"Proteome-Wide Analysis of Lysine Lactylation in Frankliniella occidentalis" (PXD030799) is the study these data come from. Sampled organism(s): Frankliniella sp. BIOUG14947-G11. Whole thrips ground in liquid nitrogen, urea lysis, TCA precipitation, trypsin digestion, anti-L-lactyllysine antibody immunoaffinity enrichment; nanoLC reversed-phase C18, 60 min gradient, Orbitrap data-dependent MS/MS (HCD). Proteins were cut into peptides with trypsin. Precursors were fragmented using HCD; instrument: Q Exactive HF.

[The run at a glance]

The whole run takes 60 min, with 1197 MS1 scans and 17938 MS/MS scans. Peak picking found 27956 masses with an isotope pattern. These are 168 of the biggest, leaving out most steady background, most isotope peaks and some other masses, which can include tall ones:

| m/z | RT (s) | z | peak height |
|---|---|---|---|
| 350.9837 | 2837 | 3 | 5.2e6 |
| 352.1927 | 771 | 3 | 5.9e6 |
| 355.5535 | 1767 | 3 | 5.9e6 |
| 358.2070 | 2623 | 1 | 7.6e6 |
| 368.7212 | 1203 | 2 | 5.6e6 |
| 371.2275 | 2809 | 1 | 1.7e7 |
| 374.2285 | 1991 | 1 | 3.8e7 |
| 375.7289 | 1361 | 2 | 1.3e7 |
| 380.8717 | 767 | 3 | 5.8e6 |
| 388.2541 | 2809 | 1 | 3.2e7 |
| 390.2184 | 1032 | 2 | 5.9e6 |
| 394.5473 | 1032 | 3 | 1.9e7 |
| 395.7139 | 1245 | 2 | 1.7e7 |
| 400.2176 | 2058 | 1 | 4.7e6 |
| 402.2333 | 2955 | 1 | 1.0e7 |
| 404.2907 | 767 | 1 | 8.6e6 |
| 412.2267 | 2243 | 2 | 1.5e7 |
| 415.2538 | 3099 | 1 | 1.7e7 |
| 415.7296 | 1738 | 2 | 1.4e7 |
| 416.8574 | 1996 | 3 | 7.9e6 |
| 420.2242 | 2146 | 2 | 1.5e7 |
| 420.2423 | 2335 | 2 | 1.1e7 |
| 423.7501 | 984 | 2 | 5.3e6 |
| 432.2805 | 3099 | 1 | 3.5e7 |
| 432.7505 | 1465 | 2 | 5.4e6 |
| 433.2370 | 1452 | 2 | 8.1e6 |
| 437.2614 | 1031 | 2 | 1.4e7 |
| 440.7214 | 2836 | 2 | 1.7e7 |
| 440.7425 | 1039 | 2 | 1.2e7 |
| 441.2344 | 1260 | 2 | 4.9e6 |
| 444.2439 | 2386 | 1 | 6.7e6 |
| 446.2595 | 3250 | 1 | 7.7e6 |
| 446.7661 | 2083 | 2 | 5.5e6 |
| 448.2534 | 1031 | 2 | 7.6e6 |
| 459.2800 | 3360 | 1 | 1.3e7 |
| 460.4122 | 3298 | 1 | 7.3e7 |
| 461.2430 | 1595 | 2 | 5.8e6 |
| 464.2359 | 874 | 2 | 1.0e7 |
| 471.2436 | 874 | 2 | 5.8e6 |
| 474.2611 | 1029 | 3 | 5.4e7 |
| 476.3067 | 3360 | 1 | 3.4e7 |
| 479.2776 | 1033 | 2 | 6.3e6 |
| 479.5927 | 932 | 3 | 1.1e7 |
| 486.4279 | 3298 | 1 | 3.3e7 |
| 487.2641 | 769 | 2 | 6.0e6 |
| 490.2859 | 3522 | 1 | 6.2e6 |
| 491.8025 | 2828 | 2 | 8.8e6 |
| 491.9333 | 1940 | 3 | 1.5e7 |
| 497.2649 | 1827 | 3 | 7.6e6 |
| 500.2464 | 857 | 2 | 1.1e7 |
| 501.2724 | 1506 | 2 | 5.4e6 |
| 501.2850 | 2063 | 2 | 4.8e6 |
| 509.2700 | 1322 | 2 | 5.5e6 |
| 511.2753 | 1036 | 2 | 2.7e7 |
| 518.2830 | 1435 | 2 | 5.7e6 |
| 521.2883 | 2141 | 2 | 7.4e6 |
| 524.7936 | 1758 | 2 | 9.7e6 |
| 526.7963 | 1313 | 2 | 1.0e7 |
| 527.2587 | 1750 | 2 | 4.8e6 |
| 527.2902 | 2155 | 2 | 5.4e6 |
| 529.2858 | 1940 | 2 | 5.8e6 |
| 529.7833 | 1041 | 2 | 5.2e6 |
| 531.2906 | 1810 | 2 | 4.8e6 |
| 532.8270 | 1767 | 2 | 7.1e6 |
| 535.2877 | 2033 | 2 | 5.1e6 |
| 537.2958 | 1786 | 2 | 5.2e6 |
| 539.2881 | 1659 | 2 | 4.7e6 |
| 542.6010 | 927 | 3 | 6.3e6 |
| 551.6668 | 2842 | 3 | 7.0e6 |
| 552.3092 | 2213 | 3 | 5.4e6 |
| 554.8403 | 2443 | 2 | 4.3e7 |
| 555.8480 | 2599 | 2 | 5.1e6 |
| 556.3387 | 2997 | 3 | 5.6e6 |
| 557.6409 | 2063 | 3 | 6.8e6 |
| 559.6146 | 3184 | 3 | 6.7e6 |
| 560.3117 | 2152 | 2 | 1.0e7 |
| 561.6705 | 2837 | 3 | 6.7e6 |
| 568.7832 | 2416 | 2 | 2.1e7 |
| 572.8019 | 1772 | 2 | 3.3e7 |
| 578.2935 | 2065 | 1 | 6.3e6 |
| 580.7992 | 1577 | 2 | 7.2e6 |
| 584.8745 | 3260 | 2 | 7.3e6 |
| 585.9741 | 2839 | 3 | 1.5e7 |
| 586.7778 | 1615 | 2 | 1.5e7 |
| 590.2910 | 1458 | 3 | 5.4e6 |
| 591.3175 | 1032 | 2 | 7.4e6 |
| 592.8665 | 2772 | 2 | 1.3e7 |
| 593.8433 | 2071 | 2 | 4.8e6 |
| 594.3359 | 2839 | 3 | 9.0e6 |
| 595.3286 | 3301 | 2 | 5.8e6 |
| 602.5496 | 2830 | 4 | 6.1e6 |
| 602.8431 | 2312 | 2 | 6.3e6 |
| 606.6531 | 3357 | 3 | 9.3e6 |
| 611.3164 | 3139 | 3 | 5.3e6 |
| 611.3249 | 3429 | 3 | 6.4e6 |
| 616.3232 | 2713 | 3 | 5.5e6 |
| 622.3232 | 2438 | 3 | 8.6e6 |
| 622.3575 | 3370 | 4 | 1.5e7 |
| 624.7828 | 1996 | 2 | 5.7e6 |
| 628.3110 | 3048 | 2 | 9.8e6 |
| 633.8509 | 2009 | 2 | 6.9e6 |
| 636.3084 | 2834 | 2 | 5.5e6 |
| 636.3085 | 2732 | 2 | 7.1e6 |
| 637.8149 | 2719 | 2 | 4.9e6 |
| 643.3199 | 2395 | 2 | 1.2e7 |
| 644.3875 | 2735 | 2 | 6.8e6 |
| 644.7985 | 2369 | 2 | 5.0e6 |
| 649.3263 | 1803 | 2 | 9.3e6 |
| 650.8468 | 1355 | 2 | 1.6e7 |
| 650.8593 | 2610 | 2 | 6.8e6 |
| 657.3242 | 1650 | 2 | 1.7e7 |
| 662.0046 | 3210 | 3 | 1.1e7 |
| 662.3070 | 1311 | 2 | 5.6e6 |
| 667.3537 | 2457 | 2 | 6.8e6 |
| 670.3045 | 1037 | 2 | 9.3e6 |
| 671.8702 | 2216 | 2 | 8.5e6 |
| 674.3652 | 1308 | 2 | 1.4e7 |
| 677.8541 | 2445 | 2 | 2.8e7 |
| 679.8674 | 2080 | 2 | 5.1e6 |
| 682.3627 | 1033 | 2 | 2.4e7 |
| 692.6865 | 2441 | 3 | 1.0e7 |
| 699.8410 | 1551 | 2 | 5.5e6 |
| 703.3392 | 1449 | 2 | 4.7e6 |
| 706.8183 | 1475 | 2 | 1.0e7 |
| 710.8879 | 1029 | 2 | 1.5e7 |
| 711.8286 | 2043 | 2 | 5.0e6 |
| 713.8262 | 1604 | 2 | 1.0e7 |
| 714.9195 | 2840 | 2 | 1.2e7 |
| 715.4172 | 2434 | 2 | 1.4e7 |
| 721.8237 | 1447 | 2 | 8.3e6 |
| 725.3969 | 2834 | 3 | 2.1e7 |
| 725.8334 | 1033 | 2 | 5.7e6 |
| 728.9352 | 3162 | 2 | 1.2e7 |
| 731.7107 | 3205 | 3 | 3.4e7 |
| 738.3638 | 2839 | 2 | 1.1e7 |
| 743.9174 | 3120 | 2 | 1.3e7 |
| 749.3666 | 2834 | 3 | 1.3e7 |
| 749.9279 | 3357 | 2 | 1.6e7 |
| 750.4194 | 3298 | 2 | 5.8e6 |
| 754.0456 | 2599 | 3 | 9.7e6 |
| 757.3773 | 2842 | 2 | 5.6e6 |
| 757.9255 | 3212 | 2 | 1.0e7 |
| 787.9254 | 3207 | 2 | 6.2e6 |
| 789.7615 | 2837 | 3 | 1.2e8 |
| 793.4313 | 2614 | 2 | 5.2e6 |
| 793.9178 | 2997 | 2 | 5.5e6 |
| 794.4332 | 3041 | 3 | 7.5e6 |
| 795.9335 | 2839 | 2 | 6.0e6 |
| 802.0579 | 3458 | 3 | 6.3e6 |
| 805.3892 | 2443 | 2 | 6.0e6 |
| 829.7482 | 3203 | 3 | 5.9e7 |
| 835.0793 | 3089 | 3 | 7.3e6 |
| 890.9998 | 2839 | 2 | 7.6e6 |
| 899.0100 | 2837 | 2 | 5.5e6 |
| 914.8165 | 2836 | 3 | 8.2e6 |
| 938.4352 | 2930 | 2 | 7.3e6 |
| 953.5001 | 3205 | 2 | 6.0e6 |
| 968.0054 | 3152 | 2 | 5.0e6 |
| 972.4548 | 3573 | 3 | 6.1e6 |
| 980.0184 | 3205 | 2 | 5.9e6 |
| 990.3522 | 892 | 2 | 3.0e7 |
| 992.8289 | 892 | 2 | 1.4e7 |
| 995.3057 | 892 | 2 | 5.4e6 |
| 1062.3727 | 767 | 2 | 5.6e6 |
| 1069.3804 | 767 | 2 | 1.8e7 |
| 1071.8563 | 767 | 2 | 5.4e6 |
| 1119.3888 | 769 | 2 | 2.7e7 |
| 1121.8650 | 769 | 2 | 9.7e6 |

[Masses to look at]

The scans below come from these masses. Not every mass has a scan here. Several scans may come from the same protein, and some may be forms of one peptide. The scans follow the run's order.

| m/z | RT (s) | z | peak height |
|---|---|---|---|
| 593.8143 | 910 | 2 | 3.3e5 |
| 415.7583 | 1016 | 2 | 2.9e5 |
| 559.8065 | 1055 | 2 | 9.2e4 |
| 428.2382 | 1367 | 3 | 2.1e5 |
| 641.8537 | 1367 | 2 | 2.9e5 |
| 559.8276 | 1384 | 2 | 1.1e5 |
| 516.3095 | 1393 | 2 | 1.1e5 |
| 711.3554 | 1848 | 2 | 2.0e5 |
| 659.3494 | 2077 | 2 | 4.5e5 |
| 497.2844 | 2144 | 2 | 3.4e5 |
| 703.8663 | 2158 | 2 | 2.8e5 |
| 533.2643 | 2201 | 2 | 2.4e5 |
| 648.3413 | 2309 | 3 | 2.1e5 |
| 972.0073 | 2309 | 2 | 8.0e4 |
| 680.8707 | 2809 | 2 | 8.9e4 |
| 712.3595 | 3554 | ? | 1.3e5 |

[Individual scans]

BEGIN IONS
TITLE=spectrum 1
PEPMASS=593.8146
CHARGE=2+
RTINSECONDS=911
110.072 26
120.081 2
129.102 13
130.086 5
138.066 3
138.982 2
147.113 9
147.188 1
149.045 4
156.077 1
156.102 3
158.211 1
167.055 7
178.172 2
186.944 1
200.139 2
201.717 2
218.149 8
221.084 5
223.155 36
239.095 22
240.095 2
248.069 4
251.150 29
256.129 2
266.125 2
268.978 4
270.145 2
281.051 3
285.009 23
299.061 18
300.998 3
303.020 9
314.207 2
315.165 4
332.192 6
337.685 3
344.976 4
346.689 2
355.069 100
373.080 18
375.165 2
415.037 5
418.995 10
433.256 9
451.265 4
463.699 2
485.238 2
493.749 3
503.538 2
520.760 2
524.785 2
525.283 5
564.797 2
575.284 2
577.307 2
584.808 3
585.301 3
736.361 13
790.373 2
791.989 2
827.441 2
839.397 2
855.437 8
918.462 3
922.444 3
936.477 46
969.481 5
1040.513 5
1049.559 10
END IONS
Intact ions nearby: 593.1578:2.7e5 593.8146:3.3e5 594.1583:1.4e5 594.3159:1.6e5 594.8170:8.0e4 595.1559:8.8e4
Proposed sequence: HIK(lac)GSPYNAK
Probability correct: 0.90
Alternatives: nothing close
Protein: Filamin-A-like (LOC127748703, A0A9C6TZL0, Frankliniella occidentalis)
Fragment annotation: y1 147.113, y2 218.149, y3 332.192, y7 736.361, y8 936.477, y9 1049.559, y9 2+ 525.283, b2 251.150, b3 451.265, b6 2+ 346.689, b7 855.437, b8 969.481, b8 2+ 485.238, b9 1040.513, b9 2+ 520.760, y1-H2O 129.102, y1-NH3 130.086, y2-H2O 200.139, y3-NH3 315.165, y5-NH3 575.284, y8-H2O 918.462, b3-H2O 433.256, b5-H2O 577.307, b6-H2O 2+ 337.685, a2 223.155, a7 827.441, p-H2O 2+ 584.808, p-NH3 2+ 585.301, int. IK(lac) 314.207, int. PYN 375.165, immonium H 110.072

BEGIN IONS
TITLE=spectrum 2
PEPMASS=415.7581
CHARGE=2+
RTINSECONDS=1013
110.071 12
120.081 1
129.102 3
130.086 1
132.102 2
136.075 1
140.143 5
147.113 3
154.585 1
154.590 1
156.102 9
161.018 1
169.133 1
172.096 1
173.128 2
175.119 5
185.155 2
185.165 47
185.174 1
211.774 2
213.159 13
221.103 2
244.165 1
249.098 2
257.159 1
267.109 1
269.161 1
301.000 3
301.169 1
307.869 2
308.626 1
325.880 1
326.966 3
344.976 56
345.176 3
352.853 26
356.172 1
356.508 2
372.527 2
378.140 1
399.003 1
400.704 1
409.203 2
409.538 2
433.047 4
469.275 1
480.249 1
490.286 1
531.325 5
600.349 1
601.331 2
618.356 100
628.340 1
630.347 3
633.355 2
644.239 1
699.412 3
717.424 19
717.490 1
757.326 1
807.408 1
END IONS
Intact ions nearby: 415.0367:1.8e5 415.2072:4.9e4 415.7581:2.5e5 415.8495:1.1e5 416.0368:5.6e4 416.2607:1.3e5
Proposed sequence: IVSGK(lac)VR
Probability correct: 0.90
Alternatives: nothing close
Protein: cAMP-dependent protein kinase (LOC113217618, A0A6J1TIN2, Frankliniella occidentalis)
Fragment annotation: y1 175.119, y4 531.325, y5 618.356, y6 717.424, b2 213.159, y2-NH3 257.159, y5-H2O 600.349, y5-NH3 601.331, y5-NH3 2+ 301.169, y6-H2O 699.412, a2 185.165, int. SGK(lac) 345.176

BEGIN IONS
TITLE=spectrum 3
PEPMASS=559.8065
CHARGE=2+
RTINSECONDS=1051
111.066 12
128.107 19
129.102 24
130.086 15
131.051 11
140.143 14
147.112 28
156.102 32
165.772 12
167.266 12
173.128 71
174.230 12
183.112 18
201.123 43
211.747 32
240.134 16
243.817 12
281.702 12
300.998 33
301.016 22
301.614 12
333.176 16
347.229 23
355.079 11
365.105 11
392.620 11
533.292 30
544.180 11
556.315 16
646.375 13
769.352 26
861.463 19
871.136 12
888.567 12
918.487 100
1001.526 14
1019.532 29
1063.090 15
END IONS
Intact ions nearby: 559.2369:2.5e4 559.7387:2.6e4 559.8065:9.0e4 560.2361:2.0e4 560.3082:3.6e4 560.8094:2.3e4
Proposed sequence: VTGNTLK(lac)EGK
Probability correct: 0.90
Alternatives: nothing close
Protein: Filamin-A-like (LOC127748703, A0A9C6TZL0, Frankliniella occidentalis)
Fragment annotation: y1 147.112, y3 333.176, y4 533.292, y5 646.375, y7 861.463, y8 918.487, y9 1019.532, b2 201.123, y1-H2O 129.102, y1-NH3 130.086, y9-H2O 1001.526, b2-H2O 183.112, b3-H2O 240.134, a2 173.128

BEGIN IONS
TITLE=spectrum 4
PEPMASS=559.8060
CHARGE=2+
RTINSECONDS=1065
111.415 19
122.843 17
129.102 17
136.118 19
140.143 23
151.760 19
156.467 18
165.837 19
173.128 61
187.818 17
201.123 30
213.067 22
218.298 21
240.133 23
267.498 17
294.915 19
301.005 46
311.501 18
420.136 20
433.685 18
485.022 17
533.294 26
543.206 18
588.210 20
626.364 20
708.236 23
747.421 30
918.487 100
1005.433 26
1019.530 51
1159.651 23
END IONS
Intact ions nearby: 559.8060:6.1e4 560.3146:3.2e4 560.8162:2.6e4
Proposed sequence: VTGNTLK(lac)EGK
Probability correct: 0.35
Alternatives: something else, 0.65
Protein: Filamin-A-like (LOC127748703, A0A9C6TZL0, Frankliniella occidentalis), if the peptide is right
Fragment annotation: y4 533.294, y6 747.421, y8 918.487, y9 1019.530, b2 201.123, y1-H2O 129.102, b3-H2O 240.133, a2 173.128

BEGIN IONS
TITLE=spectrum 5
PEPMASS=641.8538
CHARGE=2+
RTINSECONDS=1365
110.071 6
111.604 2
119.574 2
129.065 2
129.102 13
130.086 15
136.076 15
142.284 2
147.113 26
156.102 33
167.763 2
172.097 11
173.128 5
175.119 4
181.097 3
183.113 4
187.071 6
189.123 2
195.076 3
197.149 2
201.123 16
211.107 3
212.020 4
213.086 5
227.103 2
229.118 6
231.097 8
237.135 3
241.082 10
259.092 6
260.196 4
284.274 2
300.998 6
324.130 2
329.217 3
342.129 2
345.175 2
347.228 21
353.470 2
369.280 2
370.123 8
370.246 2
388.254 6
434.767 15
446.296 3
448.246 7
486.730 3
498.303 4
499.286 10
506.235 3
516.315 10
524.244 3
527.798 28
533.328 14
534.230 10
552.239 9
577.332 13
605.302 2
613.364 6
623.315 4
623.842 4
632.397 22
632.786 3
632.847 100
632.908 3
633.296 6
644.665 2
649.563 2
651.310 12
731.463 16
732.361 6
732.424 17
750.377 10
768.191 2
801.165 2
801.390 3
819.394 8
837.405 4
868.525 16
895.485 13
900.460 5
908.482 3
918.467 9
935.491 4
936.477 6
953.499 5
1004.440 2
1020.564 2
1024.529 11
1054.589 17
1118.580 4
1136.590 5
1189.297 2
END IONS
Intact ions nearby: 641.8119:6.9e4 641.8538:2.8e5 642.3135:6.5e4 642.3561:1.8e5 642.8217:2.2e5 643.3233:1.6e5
Proposed sequence: EVGEHVVSVK(lac)K
Probability correct: 0.90
Alternatives: nothing close
Protein: Filamin-A-like (LOC127748703, A0A9C6TZL0, Frankliniella occidentalis)
Fragment annotation: y1 147.113, y2 347.228, y3 446.296, y4 533.328, y5 632.397, y6 731.463, y7 868.525, y7 2+ 434.767, y8 2+ 499.286, y9 1054.589, y9 2+ 527.798, y10 2+ 577.332, b2 229.118, b5 552.239, b6 651.310, b7 750.377, b8 837.405, b9 936.477, b10 1136.590, y1-H2O 129.102, y1-NH3 130.086, y2-H2O 329.217, b2-H2O 211.107, b5-H2O 534.230, b6-H2O 633.296, b7-H2O 732.361, b8-H2O 819.394, b9-H2O 918.467, b10-H2O 1118.580, a2 201.123, a5 524.244, a6 623.315, a9 908.482, p-H2O 2+ 632.847, int. GE 187.071, int. HV 237.135, int. GEH 324.130, immonium H 110.071

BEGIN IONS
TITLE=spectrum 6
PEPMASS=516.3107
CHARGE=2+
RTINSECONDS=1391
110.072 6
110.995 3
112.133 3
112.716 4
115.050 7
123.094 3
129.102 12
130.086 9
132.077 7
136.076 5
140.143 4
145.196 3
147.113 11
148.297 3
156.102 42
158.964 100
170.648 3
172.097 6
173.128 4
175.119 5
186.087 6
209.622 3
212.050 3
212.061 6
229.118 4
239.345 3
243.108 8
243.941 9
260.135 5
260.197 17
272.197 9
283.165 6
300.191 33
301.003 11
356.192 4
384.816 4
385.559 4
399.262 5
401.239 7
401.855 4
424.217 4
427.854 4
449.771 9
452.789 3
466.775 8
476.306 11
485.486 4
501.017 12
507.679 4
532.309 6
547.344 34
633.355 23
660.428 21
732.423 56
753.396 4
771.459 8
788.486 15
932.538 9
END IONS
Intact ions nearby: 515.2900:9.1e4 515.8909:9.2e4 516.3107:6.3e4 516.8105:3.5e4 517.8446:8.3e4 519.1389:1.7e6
Proposed sequence: VK(lac)VTGNTLK
Probability correct: 0.90
Alternatives: nothing close
Protein: Filamin-A-like (LOC127748703, A0A9C6TZL0, Frankliniella occidentalis)
Fragment annotation: y1 147.113, y2 260.197, y5 532.309, y6 633.355, y7 732.423, y8 932.538, y8 2+ 466.775, b2 300.191, b3 399.262, y1-H2O 129.102, y1-NH3 130.086, b2-NH3 283.165, a2 272.197, int. K(lac)VT 401.239

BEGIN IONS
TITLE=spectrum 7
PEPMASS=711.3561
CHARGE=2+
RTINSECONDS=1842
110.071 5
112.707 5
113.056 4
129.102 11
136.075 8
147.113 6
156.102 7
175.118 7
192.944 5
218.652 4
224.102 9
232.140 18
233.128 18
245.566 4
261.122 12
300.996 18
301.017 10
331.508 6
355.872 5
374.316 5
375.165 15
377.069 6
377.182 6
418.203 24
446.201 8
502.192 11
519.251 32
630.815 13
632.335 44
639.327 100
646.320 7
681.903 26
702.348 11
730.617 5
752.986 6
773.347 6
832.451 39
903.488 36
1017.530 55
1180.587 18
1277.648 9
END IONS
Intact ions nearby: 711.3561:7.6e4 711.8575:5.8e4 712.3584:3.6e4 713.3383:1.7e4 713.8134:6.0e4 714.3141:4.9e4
Proposed sequence: GSPYNAK(lac)ITGEGR
Probability correct: 0.90
Alternatives: nothing close
Protein: Filamin-A-like (LOC127748703, A0A9C6TZL0, Frankliniella occidentalis)
Fragment annotation: y1 175.118, y2 232.140, y4 418.203, y5 519.251, y6 632.335, y7 832.451, y8 903.488, y9 1017.530, y10 1180.587, y11 1277.648, y11 2+ 639.327, y11-NH3 2+ 630.815, b3-H2O 224.102, b5-NH3 502.192, b7-NH3 773.347, p-H2O 2+ 702.348, int. PY-CO 233.128, int. PY 261.122, int. PYN 375.165, int. PYNA 446.201, int. PYNAK(lac) 646.320, immonium Y 136.075

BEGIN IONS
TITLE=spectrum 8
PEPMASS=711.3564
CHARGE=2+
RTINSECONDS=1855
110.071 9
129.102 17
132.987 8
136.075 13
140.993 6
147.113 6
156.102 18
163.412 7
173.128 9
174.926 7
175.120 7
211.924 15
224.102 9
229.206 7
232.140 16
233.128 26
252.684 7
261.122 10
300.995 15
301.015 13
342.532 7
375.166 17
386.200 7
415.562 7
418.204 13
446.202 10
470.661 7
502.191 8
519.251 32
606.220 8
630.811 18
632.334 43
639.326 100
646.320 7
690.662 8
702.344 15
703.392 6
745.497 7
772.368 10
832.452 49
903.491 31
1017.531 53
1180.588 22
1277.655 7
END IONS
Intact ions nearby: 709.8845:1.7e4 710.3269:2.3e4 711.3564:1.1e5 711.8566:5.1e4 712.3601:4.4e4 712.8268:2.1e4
Same precursor as scan 7 and at about the same time. The peaks in common include that scan's y5, y6, y7, y8, y9, y10, y11 and y11 2+.
Proposed sequence: GSPYNAK(lac)ITGEGR
Probability correct: 0.90
Alternatives: nothing close
Protein: Filamin-A-like (LOC127748703, A0A9C6TZL0, Frankliniella occidentalis)
Fragment annotation: y1 175.120, y2 232.140, y4 418.204, y5 519.251, y6 632.334, y7 832.452, y8 903.491, y9 1017.531, y10 1180.588, y11 1277.655, y11 2+ 639.326, y11-NH3 2+ 630.811, b3-H2O 224.102, b5-NH3 502.191, b7-H2O 772.368, p-H2O 2+ 702.344, int. PY-CO 233.128, int. PY 261.122, int. PYN 375.166, int. NAK(lac) 386.200, int. PYNA 446.202, int. PYNAK(lac) 646.320, immonium Y 136.075

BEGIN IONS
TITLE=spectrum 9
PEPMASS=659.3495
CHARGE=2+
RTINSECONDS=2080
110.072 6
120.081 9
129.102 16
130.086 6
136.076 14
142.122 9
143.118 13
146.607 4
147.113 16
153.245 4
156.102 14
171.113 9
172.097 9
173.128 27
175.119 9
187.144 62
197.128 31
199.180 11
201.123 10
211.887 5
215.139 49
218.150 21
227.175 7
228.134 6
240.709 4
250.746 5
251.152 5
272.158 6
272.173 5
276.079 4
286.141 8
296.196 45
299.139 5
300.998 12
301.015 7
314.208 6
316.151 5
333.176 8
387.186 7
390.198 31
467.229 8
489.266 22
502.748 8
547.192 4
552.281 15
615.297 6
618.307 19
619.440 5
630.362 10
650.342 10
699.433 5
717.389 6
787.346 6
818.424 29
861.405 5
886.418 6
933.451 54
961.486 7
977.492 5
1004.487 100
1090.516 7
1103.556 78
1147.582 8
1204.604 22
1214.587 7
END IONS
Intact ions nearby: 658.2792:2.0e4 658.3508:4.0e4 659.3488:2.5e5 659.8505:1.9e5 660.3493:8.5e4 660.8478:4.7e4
Proposed sequence: ITVADK(lac)EVGDAK
Probability correct: 0.90
Alternatives: nothing close
Protein: Filamin-A-like (LOC127748703, A0A9C6TZL0, Frankliniella occidentalis)
Fragment annotation: y1 147.113, y2 218.150, y3 333.176, y4 390.198, y5 489.266, y6 618.307, y7 818.424, y8 933.451, y8 2+ 467.229, y9 1004.487, y9 2+ 502.748, y10 1103.556, y10 2+ 552.281, y11 1204.604, b2 215.139, b3 314.208, y1-H2O 129.102, y1-NH3 130.086, y2-NH3 201.123, y3-NH3 316.151, b2-H2O 197.128, b3-H2O 296.196, a2 187.144, p-H2O 2+ 650.342, int. VA-CO 143.118, int. VA 171.113, int. TVA 272.158, int. VAD 286.141, int. ADK(lac) 387.186

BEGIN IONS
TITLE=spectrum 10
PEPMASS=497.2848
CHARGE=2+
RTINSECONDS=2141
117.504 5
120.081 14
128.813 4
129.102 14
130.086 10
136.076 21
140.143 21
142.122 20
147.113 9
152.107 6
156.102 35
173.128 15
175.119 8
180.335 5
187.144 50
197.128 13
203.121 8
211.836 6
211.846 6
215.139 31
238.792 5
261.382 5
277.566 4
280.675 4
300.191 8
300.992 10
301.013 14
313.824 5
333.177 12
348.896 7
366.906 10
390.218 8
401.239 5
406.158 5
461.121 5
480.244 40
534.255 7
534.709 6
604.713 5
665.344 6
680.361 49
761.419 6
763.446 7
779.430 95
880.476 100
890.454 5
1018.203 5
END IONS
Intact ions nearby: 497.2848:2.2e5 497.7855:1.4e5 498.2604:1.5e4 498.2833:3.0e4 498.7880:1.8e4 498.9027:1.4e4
Proposed sequence: ITVK(lac)FGEK
Probability correct: 0.90
Alternatives: nothing close
Protein: Filamin-A-like (LOC127748703, A0A9C6TZL0, Frankliniella occidentalis)
Fragment annotation: y1 147.113, y3 333.177, y4 480.244, y5 680.361, y6 779.430, y6 2+ 390.218, y7 880.476, b2 215.139, y1-H2O 129.102, y1-NH3 130.086, y6-H2O 761.419, b2-H2O 197.128, a2 187.144, int. VK(lac) 300.191, int. TVK(lac) 401.239, int. K(lac)FGE 534.255, immonium F 120.081

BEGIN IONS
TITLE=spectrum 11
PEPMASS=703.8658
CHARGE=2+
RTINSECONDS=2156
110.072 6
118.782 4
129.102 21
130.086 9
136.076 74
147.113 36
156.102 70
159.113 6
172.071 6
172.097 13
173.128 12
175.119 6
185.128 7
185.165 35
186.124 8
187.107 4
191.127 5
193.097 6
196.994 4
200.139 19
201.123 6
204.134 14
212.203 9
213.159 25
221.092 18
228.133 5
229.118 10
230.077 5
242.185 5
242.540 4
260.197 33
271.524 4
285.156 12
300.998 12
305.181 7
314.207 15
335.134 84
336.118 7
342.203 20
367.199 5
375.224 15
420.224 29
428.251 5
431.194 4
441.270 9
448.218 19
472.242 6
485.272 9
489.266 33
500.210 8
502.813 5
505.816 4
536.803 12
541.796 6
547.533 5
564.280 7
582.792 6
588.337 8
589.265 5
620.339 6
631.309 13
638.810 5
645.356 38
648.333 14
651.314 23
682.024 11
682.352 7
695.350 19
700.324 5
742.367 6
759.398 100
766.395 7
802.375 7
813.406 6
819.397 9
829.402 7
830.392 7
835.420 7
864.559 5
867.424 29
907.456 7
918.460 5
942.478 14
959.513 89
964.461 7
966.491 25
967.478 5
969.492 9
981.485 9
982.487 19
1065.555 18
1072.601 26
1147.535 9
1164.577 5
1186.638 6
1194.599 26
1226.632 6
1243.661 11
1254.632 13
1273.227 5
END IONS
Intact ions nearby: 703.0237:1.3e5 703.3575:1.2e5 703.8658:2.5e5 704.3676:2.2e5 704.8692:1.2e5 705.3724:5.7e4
Proposed sequence: YGNLK(lac)NGVNDIK
Probability correct: 0.90
Alternatives: nothing close
Protein: cAMP-dependent protein kinase (LOC113217618, A0A6J1TIN2, Frankliniella occidentalis)
Fragment annotation: y1 147.113, y2 260.197, y3 375.224, y4 489.266, y5 588.337, y6 645.356, y7 759.398, y8 959.513, y9 1072.601, y9 2+ 536.803, y10 1186.638, y11 1243.661, b2 221.092, b3 335.134, b4 448.218, b5 648.333, b7 819.397, b8 918.460, b10 1147.535, y1-H2O 129.102, y1-NH3 130.086, y2-H2O 242.185, y4-NH3 472.242, y7-NH3 742.367, y11-NH3 1226.632, b4-NH3 431.194, b5-NH3 631.309, b7-NH3 802.375, a2 193.097, a4 420.224, a5 620.339, p-NH3 2+ 695.350, int. GN 172.071, int. NL-CO 200.139, int. DI-CO 201.123, int. NL 228.133, int. DI 229.118, int. ND 230.077, int. GNL 285.156, int. LK(lac) 314.207, int. NLK(lac) 428.251, int. GNLK(lac) 485.272, immonium Y 136.076

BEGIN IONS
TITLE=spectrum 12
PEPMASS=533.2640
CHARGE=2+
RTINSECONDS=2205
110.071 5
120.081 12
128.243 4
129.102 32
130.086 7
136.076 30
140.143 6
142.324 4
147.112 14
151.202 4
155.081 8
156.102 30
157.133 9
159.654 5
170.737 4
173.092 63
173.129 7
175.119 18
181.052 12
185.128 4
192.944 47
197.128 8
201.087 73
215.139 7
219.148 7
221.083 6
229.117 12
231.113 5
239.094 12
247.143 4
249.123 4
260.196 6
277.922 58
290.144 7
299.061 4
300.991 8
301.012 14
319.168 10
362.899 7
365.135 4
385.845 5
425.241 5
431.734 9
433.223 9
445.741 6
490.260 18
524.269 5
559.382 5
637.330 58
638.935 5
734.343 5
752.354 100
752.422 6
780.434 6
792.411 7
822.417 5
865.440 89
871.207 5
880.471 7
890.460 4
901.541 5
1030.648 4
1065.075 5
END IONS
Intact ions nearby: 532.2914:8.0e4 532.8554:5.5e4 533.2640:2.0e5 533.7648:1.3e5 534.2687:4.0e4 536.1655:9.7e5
Proposed sequence: AEIDFK(lac)DR
Probability correct: 0.90
Alternatives: nothing close
Protein: Filamin-A-like (LOC127748703, A0A9C6TZL0, Frankliniella occidentalis)
Fragment annotation: y1 175.119, y2 290.144, y3 490.260, y4 637.330, y4 2+ 319.168, y5 752.354, y6 865.440, y6 2+ 433.223, b2 201.087, y5-H2O 734.343, a2 173.092, int. ID 229.117, immonium F 120.081

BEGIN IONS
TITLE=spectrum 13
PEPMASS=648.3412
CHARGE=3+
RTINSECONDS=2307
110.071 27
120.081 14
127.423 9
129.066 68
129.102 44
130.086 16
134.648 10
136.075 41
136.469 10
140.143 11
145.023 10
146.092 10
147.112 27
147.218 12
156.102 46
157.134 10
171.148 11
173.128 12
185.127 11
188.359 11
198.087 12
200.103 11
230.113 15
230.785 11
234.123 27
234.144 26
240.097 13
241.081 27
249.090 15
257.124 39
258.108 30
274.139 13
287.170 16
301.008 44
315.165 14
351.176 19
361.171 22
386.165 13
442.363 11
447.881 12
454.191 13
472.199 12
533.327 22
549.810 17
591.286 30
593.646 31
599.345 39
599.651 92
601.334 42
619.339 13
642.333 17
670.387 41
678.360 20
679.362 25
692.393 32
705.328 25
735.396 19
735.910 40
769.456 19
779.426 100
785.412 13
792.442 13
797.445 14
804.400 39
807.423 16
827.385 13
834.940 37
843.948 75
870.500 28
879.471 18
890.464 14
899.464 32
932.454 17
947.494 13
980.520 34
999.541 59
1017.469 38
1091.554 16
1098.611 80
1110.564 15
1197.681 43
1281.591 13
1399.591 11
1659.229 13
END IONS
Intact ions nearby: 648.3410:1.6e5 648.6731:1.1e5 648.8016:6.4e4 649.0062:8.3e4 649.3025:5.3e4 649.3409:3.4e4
Proposed sequence: GAQESSSVVVETVHK(lac)VSK
Probability correct: 0.85
Alternatives: something else, 0.15
Protein: Filamin-A-like (LOC127748703, A0A9C6TZL0, Frankliniella occidentalis)
Fragment annotation: y1 147.112, y2 234.144, y4 533.327, y5 670.387, y6 769.456, y7 870.500, y8 999.541, y9 1098.611, y9 2+ 549.810, y10 1197.681, y10 2+ 599.345, y12 2+ 692.393, y13 2+ 735.910, y14 2+ 779.426, y15 2+ 843.948, b2 129.066, b3 257.124, b4 386.165, y1-H2O 129.102, y1-NH3 130.086, y15-H2O 2+ 834.940, y16-NH3 2+ 899.464, b3-NH3 240.097, b9-H2O 827.385, p-H2O 3+ 642.333, int. AQ 200.103, int. QE-CO 230.113, int. QE 258.108, int. SSV 274.139, int. SSSV 361.171, immonium H 110.071

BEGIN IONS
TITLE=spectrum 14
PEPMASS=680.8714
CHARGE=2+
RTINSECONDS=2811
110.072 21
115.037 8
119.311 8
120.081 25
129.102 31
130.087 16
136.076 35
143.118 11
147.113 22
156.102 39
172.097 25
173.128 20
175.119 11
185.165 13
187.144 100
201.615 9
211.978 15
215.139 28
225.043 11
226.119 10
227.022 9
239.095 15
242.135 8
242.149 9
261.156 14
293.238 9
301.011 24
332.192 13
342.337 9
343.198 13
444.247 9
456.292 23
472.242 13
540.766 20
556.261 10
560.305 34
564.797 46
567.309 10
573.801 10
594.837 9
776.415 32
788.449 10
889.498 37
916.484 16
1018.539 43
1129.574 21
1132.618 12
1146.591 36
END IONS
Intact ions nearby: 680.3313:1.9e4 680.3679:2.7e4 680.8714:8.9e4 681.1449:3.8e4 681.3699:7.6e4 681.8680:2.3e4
Proposed sequence: TLQELDNK(lac)LSK
Probability correct: 0.85
Alternatives: something else, 0.15
Protein: Translation initiation factor eIF2B subunit alpha (KUF71_019478, A0AAE1L888, Frankliniella fusca)
Fragment annotation: y1 147.113, y6 776.415, y7 889.498, y8 1018.539, y9 1146.591, y9 2+ 573.801, b2 215.139, b3 343.198, b4 472.242, y1-H2O 129.102, y1-NH3 130.087, y9-NH3 1129.574, y9-H2O 2+ 564.797, b5-H2O 567.309, a2 187.144, a4 444.247, int. LQ 242.149

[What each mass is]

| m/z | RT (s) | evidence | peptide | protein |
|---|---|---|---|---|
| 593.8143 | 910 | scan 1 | HIK(lac)GSPYNAK | Filamin-A-like (A0A9C6TZL0) |
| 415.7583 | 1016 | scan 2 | IVSGK(lac)VR | cAMP-dependent protein kinase (A0A6J1TIN2) |
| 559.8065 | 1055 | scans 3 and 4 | VTGNTLK(lac)EGK | Filamin-A-like (A0A9C6TZL0) |
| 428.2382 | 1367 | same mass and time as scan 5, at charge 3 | EVGEHVVSVK(lac)K | Filamin-A-like (A0A9C6TZL0) |
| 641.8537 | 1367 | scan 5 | EVGEHVVSVK(lac)K | Filamin-A-like (A0A9C6TZL0) |
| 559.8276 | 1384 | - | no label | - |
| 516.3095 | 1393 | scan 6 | VK(lac)VTGNTLK | Filamin-A-like (A0A9C6TZL0) |
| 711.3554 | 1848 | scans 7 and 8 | GSPYNAK(lac)ITGEGR | Filamin-A-like (A0A9C6TZL0) |
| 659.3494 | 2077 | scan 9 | ITVADK(lac)EVGDAK | Filamin-A-like (A0A9C6TZL0) |
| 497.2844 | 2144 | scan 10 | ITVK(lac)FGEK | Filamin-A-like (A0A9C6TZL0) |
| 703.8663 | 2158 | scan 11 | YGNLK(lac)NGVNDIK | cAMP-dependent protein kinase (A0A6J1TIN2) |
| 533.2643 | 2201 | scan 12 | AEIDFK(lac)DR | Filamin-A-like (A0A9C6TZL0) |
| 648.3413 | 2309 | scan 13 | GAQESSSVVVETVHK(lac)VSK | Filamin-A-like (A0A9C6TZL0) |
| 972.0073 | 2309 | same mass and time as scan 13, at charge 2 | GAQESSSVVVETVHK(lac)VSK | Filamin-A-like (A0A9C6TZL0) |
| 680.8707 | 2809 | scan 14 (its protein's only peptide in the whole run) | TLQELDNK(lac)LSK | Translation initiation factor eIF2B subunit alpha (A0AAE1L888) (rests on one peptide) |
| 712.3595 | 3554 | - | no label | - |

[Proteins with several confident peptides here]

- Scans 1, 3, 5, 6, 7, 8, 9, 10, 12 and 13: 9 peptides of Filamin-A-like (LOC127748703, A0A9C6TZL0, Frankliniella occidentalis). These scans cover residues 125-148, 207-217, 229-240, 242-253, 475-482 and 715-732 of its 836 residues. Scan 4 may belong here too.
- Scans 2 and 11: 2 peptides of cAMP-dependent protein kinase (LOC113217618, A0A6J1TIN2, Frankliniella occidentalis). These scans cover residues 252-258 and 283-294 of its 352 residues.